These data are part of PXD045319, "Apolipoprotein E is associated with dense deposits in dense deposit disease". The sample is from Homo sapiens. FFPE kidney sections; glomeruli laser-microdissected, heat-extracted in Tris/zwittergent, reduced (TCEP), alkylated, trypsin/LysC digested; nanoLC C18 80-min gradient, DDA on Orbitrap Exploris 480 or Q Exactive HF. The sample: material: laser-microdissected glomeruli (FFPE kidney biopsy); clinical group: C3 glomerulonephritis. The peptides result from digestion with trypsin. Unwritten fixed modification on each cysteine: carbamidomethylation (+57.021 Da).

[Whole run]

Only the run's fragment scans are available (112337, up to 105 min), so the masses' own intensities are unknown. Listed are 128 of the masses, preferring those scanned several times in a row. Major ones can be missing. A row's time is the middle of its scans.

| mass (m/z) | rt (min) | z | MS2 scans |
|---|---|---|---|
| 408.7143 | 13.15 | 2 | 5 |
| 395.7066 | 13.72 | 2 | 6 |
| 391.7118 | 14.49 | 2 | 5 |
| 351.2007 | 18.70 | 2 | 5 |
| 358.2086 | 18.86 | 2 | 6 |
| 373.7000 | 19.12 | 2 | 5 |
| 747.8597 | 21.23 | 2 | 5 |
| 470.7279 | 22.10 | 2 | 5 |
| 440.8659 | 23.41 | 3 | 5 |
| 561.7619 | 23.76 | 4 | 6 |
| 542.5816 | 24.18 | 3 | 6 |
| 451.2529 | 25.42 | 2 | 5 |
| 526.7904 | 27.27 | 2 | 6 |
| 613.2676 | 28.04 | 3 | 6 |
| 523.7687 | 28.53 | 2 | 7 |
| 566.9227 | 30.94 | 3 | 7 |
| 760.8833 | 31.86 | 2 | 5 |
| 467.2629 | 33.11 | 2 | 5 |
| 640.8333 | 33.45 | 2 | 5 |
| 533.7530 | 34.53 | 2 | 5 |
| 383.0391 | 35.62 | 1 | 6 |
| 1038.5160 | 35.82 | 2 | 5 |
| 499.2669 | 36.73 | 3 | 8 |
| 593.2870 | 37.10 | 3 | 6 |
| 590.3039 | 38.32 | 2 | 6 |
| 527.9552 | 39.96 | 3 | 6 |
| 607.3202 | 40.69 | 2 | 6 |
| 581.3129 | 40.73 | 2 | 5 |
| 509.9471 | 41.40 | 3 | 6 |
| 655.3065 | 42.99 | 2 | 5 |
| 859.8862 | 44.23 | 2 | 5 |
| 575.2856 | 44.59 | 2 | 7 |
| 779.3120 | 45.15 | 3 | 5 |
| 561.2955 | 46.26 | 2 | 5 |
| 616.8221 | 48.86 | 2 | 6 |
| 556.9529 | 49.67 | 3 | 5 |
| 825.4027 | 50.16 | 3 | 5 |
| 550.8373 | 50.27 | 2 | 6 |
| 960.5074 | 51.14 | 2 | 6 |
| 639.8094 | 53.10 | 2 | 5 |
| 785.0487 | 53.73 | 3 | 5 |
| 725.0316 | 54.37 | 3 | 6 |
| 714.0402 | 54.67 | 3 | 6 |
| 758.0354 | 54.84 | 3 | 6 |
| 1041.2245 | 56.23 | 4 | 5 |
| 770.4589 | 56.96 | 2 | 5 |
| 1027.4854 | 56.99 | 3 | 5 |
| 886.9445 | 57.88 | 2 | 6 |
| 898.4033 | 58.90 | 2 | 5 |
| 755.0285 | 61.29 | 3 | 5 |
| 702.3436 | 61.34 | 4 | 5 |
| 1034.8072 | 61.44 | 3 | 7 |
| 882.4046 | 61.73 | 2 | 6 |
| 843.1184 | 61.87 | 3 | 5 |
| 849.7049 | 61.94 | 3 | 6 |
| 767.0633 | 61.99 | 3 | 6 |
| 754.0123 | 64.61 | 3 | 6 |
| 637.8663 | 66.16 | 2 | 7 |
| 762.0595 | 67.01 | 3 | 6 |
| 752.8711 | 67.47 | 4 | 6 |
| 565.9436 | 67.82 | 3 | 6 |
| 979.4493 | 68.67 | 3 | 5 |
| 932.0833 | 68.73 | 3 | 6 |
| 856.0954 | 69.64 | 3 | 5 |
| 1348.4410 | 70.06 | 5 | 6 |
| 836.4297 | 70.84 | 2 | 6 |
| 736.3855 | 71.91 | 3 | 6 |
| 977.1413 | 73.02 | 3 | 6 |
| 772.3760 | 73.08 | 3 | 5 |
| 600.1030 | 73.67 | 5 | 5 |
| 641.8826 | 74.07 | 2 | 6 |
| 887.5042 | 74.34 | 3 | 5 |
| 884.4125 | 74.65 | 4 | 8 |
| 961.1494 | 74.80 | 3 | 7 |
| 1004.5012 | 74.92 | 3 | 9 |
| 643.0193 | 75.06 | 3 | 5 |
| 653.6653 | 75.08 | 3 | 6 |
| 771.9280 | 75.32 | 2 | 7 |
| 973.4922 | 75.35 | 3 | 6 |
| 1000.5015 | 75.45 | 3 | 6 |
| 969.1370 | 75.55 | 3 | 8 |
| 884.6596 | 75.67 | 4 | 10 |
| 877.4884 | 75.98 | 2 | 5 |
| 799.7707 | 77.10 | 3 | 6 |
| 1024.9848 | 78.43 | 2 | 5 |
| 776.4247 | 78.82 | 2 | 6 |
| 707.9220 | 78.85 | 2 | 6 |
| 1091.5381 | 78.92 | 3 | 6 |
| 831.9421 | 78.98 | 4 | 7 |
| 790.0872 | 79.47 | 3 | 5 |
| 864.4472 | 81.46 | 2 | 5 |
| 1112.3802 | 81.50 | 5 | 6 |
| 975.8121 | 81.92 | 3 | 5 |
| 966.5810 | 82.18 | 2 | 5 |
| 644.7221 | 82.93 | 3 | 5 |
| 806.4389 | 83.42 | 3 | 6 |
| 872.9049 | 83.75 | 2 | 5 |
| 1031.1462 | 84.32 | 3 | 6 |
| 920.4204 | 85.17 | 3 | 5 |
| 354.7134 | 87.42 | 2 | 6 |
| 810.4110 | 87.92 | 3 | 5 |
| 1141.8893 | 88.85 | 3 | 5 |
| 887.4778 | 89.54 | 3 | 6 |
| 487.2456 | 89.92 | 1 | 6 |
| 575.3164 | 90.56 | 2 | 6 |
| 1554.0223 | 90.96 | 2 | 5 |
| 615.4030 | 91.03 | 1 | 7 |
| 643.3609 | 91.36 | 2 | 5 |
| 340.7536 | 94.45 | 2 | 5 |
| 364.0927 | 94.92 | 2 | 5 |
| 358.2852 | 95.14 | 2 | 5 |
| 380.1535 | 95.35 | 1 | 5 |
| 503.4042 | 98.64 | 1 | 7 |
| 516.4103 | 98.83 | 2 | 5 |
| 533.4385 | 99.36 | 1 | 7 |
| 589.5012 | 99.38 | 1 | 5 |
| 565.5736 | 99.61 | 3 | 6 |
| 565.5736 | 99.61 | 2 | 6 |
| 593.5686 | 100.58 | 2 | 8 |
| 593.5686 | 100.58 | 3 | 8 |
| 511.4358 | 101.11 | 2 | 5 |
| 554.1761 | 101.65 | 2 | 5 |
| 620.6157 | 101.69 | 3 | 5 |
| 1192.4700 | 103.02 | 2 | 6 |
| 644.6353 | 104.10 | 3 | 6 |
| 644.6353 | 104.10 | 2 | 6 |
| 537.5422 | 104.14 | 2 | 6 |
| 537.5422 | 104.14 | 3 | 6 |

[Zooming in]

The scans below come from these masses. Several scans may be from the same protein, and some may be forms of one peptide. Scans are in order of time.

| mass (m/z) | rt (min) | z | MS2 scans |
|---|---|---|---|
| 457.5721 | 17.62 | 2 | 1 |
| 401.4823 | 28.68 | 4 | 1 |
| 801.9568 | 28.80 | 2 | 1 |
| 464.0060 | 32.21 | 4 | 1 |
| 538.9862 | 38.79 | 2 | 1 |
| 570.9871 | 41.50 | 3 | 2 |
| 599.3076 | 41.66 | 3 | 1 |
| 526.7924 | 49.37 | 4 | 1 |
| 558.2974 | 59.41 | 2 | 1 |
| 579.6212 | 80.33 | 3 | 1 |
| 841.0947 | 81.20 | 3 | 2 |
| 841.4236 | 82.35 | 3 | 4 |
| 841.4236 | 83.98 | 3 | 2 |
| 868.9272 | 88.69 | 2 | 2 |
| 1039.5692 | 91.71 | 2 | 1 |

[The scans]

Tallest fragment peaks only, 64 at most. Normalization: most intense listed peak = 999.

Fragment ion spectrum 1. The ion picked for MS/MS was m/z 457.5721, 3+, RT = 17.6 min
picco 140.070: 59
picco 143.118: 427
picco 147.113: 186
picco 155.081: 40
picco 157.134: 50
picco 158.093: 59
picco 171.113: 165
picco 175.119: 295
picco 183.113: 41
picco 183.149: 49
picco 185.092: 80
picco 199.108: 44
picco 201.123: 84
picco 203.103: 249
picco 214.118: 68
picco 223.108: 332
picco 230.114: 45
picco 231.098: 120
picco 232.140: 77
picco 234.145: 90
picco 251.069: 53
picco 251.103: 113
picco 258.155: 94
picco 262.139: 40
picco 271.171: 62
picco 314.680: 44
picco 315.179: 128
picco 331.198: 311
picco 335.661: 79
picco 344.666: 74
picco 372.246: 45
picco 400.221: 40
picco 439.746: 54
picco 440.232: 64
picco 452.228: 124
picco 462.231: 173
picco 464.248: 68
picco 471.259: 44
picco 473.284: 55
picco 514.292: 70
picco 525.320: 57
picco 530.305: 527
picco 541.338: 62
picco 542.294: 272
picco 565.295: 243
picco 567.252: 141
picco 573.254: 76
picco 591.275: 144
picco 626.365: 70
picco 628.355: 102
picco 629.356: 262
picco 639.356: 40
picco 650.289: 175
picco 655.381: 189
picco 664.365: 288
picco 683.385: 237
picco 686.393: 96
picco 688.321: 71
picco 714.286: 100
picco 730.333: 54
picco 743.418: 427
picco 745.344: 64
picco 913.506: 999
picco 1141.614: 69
Ions assigned: y1 = 175.119, y2 = 232.140, y4 = 462.231, y5 = 591.275, y6 = 688.321, y6++ = 344.666, y7 = 745.344, b3 = 315.179, b3++ = 158.093, b5 = 525.320, b6 = 626.365, b7 = 683.385, y4-NH3++ = 223.108, y5-H2O = 573.254, y6-H2O++ = 335.661
Assignment: SARPLTGPETEGR
Confidence: 0.99

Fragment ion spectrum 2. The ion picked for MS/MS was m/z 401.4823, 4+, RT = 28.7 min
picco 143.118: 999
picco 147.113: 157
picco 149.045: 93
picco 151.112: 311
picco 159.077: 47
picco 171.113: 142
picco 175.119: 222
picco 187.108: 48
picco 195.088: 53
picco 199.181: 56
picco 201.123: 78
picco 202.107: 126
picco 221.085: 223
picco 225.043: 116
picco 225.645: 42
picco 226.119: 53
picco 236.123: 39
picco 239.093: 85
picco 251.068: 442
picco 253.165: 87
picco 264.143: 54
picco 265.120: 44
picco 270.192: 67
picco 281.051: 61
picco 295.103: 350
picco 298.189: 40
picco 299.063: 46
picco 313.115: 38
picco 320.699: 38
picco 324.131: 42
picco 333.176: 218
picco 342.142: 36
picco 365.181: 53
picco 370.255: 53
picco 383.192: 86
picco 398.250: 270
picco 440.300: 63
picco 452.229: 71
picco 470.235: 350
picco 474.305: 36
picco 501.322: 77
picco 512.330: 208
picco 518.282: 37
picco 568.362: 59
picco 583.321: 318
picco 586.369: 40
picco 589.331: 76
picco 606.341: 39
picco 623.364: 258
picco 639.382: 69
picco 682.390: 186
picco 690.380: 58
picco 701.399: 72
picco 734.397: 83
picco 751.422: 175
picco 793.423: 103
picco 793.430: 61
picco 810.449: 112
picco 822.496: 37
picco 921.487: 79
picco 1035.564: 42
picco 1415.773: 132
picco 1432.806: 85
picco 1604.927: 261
Ions assigned: y1 = 147.113, y3 = 333.176, y4 = 470.235, y5 = 583.321, y6 = 682.390, y7 = 810.449, y9 = 1035.564, y9++ = 518.282, y12 = 1432.806, b2 = 171.113, b4 = 440.300, b5 = 568.362, y4-H2O = 452.229, y7-NH3 = 793.423, y8-NH3 = 921.487, y12-NH3 = 1415.773, a2 = 143.118, int(HGE) = 324.131, int(LRQ) = 398.250
Assignment: GLLRQPQQVIHGEK
Confidence: 0.99

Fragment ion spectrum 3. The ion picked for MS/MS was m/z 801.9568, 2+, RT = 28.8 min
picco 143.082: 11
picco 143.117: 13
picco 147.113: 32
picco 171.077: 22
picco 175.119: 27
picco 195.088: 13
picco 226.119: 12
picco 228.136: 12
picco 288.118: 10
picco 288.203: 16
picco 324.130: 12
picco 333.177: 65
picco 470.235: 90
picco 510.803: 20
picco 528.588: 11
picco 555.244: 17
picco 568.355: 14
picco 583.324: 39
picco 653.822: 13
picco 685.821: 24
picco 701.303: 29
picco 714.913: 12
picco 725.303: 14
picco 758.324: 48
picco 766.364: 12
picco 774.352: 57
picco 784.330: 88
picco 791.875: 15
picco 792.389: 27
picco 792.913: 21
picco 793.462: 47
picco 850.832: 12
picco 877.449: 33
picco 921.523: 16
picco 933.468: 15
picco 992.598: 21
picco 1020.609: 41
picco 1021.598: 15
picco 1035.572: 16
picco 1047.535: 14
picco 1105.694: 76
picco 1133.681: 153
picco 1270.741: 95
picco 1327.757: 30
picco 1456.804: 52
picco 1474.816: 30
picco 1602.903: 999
The same neutral mass as scan 2, at another charge and at about the same time. The peaks in common include that scan's b5, y1, y3, y4, y5 and y9.
Ions assigned: y1 = 147.113, y3 = 333.177, y4 = 470.235, y5 = 583.324, y9 = 1035.572, b5 = 568.355, b7 = 793.462, b8 = 921.523, b9 = 1020.609, b9++ = 510.803, b10 = 1133.681, b11 = 1270.741, b12 = 1327.757, b13 = 1456.804, a2 = 143.117, a9 = 992.598, precursor = 1602.903, int(HGE) = 324.130
Assignment: GLLRQPQQVIHGEK
Confidence: 0.99

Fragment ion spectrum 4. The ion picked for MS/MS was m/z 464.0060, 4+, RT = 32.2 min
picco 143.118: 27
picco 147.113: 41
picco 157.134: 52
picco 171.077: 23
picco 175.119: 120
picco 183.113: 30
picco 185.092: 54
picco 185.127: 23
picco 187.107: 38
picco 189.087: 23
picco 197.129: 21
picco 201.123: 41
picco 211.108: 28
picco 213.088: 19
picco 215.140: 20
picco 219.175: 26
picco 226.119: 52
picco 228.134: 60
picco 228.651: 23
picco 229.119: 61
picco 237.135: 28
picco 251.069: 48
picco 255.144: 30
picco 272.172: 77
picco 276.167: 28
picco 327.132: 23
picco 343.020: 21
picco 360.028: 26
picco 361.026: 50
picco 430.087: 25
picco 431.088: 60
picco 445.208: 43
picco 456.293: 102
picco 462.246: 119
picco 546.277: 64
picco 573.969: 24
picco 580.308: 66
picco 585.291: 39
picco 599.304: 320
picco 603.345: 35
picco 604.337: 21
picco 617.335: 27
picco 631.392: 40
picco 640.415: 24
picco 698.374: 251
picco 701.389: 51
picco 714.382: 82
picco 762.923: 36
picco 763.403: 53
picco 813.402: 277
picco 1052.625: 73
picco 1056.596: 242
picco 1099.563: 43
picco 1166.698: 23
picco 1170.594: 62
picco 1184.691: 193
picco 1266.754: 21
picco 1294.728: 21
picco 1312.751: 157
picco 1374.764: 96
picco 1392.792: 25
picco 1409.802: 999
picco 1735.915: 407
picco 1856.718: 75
Ions assigned: y1 = 175.119, y2 = 272.172, y5 = 631.392, y9 = 1056.596, y10 = 1184.691, y11 = 1312.751, y12 = 1409.802, y13++ = 762.923, b2 = 228.134, y2-NH3 = 255.144, y11-H2O = 1294.728, y15-H2O = 1735.915, b2-NH3 = 211.108, int(DP-CO) = 185.092, int(DP) = 213.088, int(PQ) = 226.119
Assignment: VQTDPQKPRGDVFIPR
Confidence: 0.99

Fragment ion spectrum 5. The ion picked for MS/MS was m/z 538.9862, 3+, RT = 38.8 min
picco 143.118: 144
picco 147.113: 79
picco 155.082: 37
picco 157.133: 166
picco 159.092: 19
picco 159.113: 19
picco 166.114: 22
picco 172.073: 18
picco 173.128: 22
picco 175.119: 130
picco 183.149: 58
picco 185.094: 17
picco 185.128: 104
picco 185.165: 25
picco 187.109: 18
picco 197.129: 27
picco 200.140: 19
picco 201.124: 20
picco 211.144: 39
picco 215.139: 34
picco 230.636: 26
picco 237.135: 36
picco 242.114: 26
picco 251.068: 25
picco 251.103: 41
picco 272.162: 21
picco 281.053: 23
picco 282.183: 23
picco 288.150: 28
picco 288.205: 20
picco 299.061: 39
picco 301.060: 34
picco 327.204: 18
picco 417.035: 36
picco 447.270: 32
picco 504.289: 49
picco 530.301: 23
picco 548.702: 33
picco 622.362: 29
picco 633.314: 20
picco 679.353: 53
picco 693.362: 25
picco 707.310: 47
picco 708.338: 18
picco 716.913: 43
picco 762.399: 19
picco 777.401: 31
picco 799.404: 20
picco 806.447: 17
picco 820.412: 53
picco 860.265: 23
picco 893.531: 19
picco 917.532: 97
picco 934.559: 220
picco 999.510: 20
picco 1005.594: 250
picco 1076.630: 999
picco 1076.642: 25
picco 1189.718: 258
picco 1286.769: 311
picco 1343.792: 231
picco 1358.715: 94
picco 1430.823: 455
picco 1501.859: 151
Ions assigned: y1 = 175.119, y2 = 288.205, y8 = 934.559, y9 = 1005.594, y10 = 1076.630, y11 = 1189.718, y12 = 1286.769, y13 = 1343.792, y14 = 1430.823, y15 = 1501.859, b2 = 185.128, b3 = 272.162, y8-NH3 = 917.532, y10-NH3++ = 530.301, a2 = 157.133, int(GP) = 155.082, int(PL-CO) = 183.149, int(PL) = 211.144, int(SGP) = 242.114, int(PLA) = 282.183
Assignment: LASGPLAAPAQPRPLR
Confidence: 0.99

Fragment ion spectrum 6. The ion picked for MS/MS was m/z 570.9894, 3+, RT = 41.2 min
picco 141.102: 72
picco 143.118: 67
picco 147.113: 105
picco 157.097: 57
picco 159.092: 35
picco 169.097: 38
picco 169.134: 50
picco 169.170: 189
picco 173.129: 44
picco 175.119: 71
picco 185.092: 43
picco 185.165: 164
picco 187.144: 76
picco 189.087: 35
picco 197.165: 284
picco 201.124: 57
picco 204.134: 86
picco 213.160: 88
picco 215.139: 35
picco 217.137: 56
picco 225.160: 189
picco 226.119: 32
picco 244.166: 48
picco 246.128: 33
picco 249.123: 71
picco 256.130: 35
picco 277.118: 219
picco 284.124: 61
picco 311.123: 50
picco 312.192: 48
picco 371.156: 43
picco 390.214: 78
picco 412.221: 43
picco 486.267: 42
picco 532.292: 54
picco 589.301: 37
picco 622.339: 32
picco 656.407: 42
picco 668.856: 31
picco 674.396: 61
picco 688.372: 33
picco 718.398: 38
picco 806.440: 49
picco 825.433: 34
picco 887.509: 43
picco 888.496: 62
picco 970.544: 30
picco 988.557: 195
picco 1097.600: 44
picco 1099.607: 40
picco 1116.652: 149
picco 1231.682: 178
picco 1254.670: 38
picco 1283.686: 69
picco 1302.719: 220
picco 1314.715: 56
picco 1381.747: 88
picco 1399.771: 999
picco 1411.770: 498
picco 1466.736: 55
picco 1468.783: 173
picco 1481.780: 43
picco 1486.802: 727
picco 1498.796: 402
Ions assigned: y1 = 175.119, y10 = 1283.686, y11 = 1411.770, y13++ = 806.440, b2-H2O = 169.097
Assignment: VSLQTLR[Methyl]DSVYIFR
Confidence: 0.15
Not ruled out: VSLQTLRD[Methyl]SVYIFR 0.10
The fragments leave the site open.

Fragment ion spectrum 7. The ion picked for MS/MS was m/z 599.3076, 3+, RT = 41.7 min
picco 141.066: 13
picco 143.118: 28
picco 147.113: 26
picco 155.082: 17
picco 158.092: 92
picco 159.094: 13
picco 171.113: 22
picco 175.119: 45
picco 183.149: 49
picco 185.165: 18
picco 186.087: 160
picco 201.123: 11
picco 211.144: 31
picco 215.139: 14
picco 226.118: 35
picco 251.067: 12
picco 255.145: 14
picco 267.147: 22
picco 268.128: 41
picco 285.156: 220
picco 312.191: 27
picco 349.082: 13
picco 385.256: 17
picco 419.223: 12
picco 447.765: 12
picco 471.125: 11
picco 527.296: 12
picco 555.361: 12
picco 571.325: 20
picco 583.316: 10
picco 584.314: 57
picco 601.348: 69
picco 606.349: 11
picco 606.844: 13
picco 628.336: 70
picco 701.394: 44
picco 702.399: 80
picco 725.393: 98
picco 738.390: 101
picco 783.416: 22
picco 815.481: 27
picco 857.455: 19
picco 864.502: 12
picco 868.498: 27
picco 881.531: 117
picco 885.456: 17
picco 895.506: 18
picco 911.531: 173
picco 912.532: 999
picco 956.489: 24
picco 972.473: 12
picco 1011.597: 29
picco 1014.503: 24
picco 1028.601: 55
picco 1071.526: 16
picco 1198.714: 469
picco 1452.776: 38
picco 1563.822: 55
Ions assigned: y1 = 175.119, y3 = 385.256, y5 = 571.325, y6 = 628.336, y7 = 725.393, b5 = 527.296, b6 = 584.314, b8 = 738.390, b9 = 885.456, b10 = 1014.503, b11 = 1071.526, y1-NH3 = 158.092, b5-H2O++ = 255.145, y1-NH3 isotope = 159.094
Assignment: RGELAGPGFEGPGGEPIR
Confidence: 0.99

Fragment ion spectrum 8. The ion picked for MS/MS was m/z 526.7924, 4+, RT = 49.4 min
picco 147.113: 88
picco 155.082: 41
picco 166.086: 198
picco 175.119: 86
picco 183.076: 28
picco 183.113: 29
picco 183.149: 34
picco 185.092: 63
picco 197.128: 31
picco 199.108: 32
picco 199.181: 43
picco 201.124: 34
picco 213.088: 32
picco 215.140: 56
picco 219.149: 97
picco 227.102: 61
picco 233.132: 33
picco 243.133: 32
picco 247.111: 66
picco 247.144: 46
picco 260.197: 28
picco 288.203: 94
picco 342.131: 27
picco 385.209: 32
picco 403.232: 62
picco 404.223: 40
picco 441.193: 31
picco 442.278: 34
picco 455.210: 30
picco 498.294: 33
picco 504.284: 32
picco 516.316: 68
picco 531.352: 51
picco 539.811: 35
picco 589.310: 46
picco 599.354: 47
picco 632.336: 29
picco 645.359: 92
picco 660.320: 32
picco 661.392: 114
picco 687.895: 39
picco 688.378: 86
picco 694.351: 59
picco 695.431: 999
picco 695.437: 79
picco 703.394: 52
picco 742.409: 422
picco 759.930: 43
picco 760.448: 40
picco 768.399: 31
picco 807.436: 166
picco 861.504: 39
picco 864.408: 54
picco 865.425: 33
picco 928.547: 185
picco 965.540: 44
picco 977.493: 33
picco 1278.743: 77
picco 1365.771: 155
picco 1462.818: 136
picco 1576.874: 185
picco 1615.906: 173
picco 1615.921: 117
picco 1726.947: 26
Ions assigned: y1 = 147.113, y2 = 260.197, y5 = 531.352, y7 = 703.394, y9 = 928.547, y15++ = 759.930, y16 = 1615.921, b2 = 247.111, y17-H2O = 1726.947, b2-CH4SO = 183.113
Assignment: VM[Oxidation]IEPSGPIHVPKGN[Deamidated]GTILK
Confidence: 0.85

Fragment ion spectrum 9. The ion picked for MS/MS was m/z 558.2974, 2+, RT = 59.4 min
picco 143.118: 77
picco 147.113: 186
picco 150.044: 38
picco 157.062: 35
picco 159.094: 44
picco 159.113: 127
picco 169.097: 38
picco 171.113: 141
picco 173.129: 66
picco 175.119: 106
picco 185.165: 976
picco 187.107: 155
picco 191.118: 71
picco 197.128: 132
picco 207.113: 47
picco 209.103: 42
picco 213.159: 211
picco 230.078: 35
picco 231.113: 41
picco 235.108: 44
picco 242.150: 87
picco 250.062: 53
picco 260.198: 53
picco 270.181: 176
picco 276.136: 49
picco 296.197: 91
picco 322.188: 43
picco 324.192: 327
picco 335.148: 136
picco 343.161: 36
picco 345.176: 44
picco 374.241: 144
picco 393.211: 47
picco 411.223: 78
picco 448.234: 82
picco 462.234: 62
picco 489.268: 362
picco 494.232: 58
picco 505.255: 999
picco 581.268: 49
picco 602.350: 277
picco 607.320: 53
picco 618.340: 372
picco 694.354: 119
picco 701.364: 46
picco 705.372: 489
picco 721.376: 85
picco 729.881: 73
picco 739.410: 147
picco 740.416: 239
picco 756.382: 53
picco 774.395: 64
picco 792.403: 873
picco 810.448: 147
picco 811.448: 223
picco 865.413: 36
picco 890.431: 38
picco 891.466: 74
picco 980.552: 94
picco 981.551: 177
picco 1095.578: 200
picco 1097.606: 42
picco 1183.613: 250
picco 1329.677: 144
Ions assigned: y1 = 175.119, y2 = 335.148, y3 = 448.234, y4 = 505.255, y5 = 618.340, y6 = 705.372, y7 = 792.403, y8 = 891.466, b3 = 324.192, b4 = 411.223, y7-H2O = 774.395, b2-H2O = 207.113, b4-H2O = 393.211, a2 = 197.128, a3 = 296.197, int(SSIG) = 345.176
Assignment: [Gln->pyro-Glu]-QIVSSIGLCR
Confidence: 0.99

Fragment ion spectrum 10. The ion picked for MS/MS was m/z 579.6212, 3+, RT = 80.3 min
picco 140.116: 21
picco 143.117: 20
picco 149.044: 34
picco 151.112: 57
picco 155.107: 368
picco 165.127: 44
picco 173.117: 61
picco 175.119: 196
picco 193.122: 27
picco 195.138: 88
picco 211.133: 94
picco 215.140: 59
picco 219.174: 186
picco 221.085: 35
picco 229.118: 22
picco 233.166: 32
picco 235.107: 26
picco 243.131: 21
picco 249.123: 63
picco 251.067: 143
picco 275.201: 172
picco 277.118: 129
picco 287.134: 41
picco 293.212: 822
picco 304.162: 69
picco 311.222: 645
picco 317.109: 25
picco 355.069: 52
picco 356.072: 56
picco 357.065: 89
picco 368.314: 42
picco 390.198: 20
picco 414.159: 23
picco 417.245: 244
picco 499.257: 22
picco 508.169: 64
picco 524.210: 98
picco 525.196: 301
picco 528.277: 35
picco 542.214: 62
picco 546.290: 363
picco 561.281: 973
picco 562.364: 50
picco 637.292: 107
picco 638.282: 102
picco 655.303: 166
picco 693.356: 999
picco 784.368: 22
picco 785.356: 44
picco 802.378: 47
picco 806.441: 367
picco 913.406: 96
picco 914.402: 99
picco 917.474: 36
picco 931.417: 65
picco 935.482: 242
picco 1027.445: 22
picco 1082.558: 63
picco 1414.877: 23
Ions assigned: y1 = 175.119, y2 = 304.162, y3 = 417.245, y4 = 546.290, y5 = 693.356, y6 = 806.441, y7 = 935.482, y8 = 1082.558, b5 = 542.214, b6 = 655.303, b7 = 802.378, b8 = 931.417, y2-NH3 = 287.134, y4-H2O = 528.277, y7-H2O = 917.474, b5-H2O = 524.210, b5-NH3 = 525.196, b6-H2O = 637.292, b6-NH3 = 638.282, b7-H2O = 784.368, b7-NH3 = 785.356, b8-H2O = 913.406, int(DL) = 229.118, int(FE-CO) = 249.123, int(FE) = 277.118, int(SND) = 317.109, int(PSND) = 414.159, b8-H2O isotope = 914.402
Assignment: QPSNDLFEIFEIER
Confidence: 0.99

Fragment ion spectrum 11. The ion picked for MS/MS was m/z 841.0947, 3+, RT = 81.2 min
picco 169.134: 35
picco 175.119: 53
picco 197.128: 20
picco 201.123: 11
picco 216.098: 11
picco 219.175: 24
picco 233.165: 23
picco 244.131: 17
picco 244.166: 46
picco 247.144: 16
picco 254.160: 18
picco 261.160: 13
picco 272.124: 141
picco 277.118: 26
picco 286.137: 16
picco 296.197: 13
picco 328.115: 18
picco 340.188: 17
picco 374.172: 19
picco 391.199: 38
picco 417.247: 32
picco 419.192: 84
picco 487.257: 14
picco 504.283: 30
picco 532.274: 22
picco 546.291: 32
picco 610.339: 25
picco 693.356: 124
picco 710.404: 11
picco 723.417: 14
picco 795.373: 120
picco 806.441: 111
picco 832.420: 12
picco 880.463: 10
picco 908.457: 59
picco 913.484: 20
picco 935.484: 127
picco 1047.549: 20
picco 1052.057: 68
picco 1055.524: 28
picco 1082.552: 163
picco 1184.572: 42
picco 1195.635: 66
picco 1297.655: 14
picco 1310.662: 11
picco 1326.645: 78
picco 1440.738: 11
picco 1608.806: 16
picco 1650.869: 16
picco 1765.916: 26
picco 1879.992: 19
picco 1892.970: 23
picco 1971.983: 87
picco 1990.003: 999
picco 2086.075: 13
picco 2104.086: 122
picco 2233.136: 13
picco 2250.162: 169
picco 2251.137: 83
Against scan 10, this peptide measures about 784.42 Da heavier. The peaks in common include scan 10's y1, y3, y4, y5, y6, y7 and y8. Moved by the same mass: scan 10's b5 to 1326.645 (b12 here).
Ions assigned: y1 = 175.119, y3 = 417.247, y4 = 546.291, y5 = 693.356, y6 = 806.441, y7 = 935.484, y8 = 1082.552, y9 = 1195.635, y10 = 1310.662, y16 = 1990.003, y17++ = 1052.057, y18 = 2250.162, b3 = 272.124, b4 = 419.192, b5 = 532.274, b8 = 913.484, b12 = 1326.645, y16-H2O = 1971.983, y17-NH3 = 2086.075, y18-NH3 = 2233.136, a3 = 244.131, a4 = 391.199, a5 = 504.283, int(FI-CO) = 233.165, int(VF) = 247.144, int(PR) = 254.160, int(FI) = 261.160, int(FE) = 277.118
Assignment: GDVFIPRQPSNDLFEIFEIER
Confidence: 0.99

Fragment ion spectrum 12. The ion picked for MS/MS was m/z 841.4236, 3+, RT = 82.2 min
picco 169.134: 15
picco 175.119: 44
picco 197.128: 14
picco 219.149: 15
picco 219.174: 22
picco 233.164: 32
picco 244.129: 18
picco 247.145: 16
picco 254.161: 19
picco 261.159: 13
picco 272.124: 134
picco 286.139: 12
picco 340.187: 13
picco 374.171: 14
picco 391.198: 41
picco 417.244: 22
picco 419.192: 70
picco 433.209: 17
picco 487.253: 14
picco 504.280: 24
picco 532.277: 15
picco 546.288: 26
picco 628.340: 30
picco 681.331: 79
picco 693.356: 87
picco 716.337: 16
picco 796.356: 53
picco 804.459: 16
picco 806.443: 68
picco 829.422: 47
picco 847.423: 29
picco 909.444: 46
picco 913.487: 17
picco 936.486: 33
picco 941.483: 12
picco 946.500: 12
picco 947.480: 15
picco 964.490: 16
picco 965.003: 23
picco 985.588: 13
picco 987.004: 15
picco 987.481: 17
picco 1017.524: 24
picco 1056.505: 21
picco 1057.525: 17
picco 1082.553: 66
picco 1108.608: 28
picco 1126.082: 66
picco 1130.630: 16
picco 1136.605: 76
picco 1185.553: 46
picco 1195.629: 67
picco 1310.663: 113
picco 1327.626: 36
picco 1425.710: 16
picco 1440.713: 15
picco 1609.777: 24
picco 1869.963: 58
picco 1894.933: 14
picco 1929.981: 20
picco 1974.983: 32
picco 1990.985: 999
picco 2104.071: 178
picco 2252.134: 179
Against scan 11, this peptide measures about 0.99 Da heavier. The peaks in common include that scan's y1, y3, y4, y5, y6, y8, y9 and y10. Shifted by that mass: scan 11's b12 to 1327.626, y16 to 1990.985.
Ions assigned: y1 = 175.119, y3 = 417.244, y4 = 546.288, y5 = 693.356, y6 = 806.443, y8 = 1082.553, y9 = 1195.629, y10 = 1310.663, y13 = 1609.777, y16 = 1990.985, y17 = 2104.071, y18++ = 1126.082, b3 = 272.124, b4 = 419.192, b5 = 532.277, b8 = 913.487, b12 = 1327.626, b13 = 1440.713, y16-NH3++ = 987.481, a3 = 244.129, a4 = 391.198, a5 = 504.280, int(VF-CO) = 219.149, int(FI-CO) = 233.164, int(VF) = 247.145, int(PR) = 254.161, int(FI) = 261.159, int(PRQPSN[Deamidated]) = 681.331
Assignment: GDVFIPRQPSN[Deamidated]DLFEIFEIER
Confidence: 0.95

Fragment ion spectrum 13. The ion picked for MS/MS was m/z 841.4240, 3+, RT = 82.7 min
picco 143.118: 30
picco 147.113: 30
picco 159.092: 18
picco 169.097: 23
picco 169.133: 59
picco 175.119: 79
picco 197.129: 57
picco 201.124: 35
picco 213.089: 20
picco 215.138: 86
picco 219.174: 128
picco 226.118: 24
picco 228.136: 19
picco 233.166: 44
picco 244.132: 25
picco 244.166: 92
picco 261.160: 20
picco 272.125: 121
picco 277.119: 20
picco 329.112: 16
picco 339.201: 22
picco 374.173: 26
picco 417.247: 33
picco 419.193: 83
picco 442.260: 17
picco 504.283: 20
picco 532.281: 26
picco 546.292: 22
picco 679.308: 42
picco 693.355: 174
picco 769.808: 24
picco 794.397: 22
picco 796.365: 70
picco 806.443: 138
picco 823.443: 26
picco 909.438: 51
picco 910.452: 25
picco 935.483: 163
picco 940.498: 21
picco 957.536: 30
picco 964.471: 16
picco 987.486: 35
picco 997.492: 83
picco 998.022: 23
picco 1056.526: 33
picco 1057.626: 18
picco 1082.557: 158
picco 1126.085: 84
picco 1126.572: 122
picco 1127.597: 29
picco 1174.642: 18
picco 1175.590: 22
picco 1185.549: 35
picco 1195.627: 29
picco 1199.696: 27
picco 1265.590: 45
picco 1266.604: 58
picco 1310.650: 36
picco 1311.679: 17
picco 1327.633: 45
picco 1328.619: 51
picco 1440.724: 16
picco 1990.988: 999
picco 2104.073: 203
Same precursor as scan 12. Recurring here: scan 12's y5, y6, y8, y9, y10, y16, y17 and y18++.
Ions assigned: y1 = 175.119, y3 = 417.247, y4 = 546.292, y5 = 693.355, y6 = 806.443, y7 = 935.483, y8 = 1082.557, y9 = 1195.627, y10 = 1310.650, y16 = 1990.988, y17 = 2104.073, y18++ = 1126.085, b3 = 272.125, b4 = 419.193, b5 = 532.281, b12 = 1327.633, b13 = 1440.724, b14++ = 794.397, y16-NH3++ = 987.486, a3 = 244.132, a5 = 504.283, int(QP) = 226.118, int(FI-CO) = 233.166, int(FI) = 261.160, int(FE) = 277.119
Assignment: GDVFIPRQPSN[Deamidated]DLFEIFEIER
Confidence: 0.65
Not ruled out: GDVFIPRQ[Deamidated]PSNDLFEIFEIER 0.25
The fragments leave the site open.

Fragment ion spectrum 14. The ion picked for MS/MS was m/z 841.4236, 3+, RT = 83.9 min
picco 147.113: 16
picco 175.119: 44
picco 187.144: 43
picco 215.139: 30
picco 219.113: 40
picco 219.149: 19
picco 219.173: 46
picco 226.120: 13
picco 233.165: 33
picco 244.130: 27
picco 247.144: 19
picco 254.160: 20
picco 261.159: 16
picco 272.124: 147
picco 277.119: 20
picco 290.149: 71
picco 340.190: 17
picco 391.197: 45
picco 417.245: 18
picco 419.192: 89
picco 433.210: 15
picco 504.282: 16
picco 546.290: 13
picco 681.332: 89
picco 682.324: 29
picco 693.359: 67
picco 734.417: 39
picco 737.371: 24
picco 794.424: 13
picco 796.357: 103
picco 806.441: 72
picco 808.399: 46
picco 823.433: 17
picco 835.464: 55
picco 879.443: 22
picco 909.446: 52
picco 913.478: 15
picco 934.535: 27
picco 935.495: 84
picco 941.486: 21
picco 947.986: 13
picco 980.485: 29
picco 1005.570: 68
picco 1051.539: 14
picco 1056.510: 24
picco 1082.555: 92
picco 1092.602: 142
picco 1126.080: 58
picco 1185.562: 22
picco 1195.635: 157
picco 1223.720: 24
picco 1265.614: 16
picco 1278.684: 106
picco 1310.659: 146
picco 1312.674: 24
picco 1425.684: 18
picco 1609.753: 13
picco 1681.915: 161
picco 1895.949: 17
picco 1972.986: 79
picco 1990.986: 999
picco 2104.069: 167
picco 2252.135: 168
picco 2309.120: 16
The same precursor as scan 12, but 2 min later. Shared peaks include that scan's y6, y8, y9, y10, y13, y16, y17 and y18++.
Ions assigned: y1 = 175.119, y3 = 417.245, y4 = 546.290, y5 = 693.359, y6 = 806.441, y7 = 935.495, y8 = 1082.555, y9 = 1195.635, y10 = 1310.659, y11 = 1425.684, y13 = 1609.753, y16 = 1990.986, y17 = 2104.069, y18++ = 1126.080, b3 = 272.124, b4 = 419.192, b8 = 913.478, y16-H2O = 1972.986, b17-NH3++ = 980.485, a3 = 244.130, a4 = 391.197, int(VF-CO) = 219.149, int(QP) = 226.120, int(FI-CO) = 233.165, int(VF) = 247.144, int(PR) = 254.160, int(FI) = 261.159, int(FE) = 277.119, int(PRQPSN[Deamidated]) = 681.332
Assignment: GDVFIPRQPSN[Deamidated]DLFEIFEIER
Confidence: 0.98

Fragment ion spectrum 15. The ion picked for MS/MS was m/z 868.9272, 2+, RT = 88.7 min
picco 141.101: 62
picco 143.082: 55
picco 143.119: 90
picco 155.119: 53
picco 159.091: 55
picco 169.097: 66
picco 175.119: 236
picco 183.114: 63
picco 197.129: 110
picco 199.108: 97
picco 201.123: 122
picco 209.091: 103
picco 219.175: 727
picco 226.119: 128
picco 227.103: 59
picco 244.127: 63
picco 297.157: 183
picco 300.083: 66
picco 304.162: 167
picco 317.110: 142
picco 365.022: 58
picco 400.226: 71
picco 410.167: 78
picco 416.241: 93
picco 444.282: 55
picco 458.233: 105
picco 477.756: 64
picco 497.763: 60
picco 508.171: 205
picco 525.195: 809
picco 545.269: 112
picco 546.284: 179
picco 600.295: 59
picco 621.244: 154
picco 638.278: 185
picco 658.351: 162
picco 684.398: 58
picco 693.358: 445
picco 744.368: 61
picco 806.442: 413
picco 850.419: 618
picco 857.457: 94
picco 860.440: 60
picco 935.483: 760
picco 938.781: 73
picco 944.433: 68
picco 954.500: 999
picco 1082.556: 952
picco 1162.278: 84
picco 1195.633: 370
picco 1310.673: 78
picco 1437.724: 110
Same neutral mass as scan 10, at another charge, but 8 min later. Shared peaks include that scan's y1, y2, y4, y5, y6, y7 and y8.
Ions assigned: y1 = 175.119, y2 = 304.162, y4 = 546.284, y5 = 693.358, y6 = 806.442, y7 = 935.483, y8 = 1082.556, y9 = 1195.633, y10 = 1310.673, b2 = 226.119, y3-NH3 = 400.226, b2-NH3 = 209.091, b4-NH3 = 410.167, b5-NH3 = 525.195, b6-NH3 = 638.278, int(SND) = 317.110
Assignment: QPSNDLFEIFEIER
Confidence: 0.99

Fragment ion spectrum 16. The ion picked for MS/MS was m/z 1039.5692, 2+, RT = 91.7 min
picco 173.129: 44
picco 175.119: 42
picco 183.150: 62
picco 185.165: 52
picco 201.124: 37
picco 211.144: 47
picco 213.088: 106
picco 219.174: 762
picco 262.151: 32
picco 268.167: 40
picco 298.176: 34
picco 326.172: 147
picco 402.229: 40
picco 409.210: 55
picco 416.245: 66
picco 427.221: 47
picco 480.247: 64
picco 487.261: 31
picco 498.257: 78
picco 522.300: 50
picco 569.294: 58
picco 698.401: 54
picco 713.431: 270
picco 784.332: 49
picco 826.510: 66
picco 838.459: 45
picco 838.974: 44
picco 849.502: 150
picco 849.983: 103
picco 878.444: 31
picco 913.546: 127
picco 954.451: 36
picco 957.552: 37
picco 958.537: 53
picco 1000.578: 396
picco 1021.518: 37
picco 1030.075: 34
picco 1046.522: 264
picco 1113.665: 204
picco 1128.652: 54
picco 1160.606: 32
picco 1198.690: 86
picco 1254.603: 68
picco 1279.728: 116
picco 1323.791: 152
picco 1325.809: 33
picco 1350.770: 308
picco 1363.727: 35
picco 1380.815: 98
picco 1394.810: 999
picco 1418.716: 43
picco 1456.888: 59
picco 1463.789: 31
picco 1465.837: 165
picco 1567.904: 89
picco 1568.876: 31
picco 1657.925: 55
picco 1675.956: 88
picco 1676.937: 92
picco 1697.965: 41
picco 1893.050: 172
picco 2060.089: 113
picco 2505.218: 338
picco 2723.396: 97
Ions assigned: y1 = 175.119, y4 = 522.300, y11 = 1279.728, y12 = 1350.770, y15 = 1675.956, y15++ = 838.459, b2 = 201.124, y15-H2O = 1657.925, a2 = 173.129, precursor-H2O++ = 1030.075
Assignment: SLSNPDIASETLTLLSFLR as its M+1 isotope
Confidence: 0.45

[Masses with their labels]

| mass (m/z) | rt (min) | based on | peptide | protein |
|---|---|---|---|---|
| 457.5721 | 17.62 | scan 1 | SARPLTGPETEGR | ARHGEF17 |
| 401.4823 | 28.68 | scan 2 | GLLRQPQQVIHGEK | ITGA3 |
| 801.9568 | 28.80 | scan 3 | GLLRQPQQVIHGEK | ITGA3 |
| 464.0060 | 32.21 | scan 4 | VQTDPQKPRGDVFIPR | NPNT |
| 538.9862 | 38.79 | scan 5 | LASGPLAAPAQPRPLR | ARHGEF17 |
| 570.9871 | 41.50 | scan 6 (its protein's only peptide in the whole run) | VSLQTLR[Methyl]DSVYIFR (only a guess) | GTF3C5, if the peptide is right (rests on one peptide) |
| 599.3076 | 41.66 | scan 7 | RGELAGPGFEGPGGEPIR | ARHGEF17 |
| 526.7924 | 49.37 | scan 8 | VM[Oxidation]IEPSGPIHVPKGN[Deamidated]GTILK | NPNT |
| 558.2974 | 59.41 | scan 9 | [Gln->pyro-Glu]-QIVSSIGLCR | NPNT |
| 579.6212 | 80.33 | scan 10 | QPSNDLFEIFEIER | NPNT |
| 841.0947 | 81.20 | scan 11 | GDVFIPRQPSNDLFEIFEIER | NPNT |
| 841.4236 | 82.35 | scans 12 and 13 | GDVFIPRQPSN[Deamidated]DLFEIFEIER | NPNT |
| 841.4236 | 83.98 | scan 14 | GDVFIPRQPSN[Deamidated]DLFEIFEIER | NPNT |
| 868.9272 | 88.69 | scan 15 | QPSNDLFEIFEIER | NPNT |
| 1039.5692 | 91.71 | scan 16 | SLSNPDIASETLTLLSFLR as its M+1 isotope (only a guess) | ARHGEF17, if the peptide is right |

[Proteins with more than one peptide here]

- Scans 1, 5 and 7: 3 peptides of Rho guanine nucleotide exchange factor 17 (ARHGEF17, Q96PE2). These scans cover residues 61-76, 184-196 and 834-851 of its 2063 residues. Scan 16 may belong here too.
- Scans 4, 8, 9, 10, 11, 12, 13, 14 and 15: 5 peptides of Nephronectin (NPNT, Q6UXI9). These scans cover residues 28-37, 259-278 and 374-403 of its 565 residues.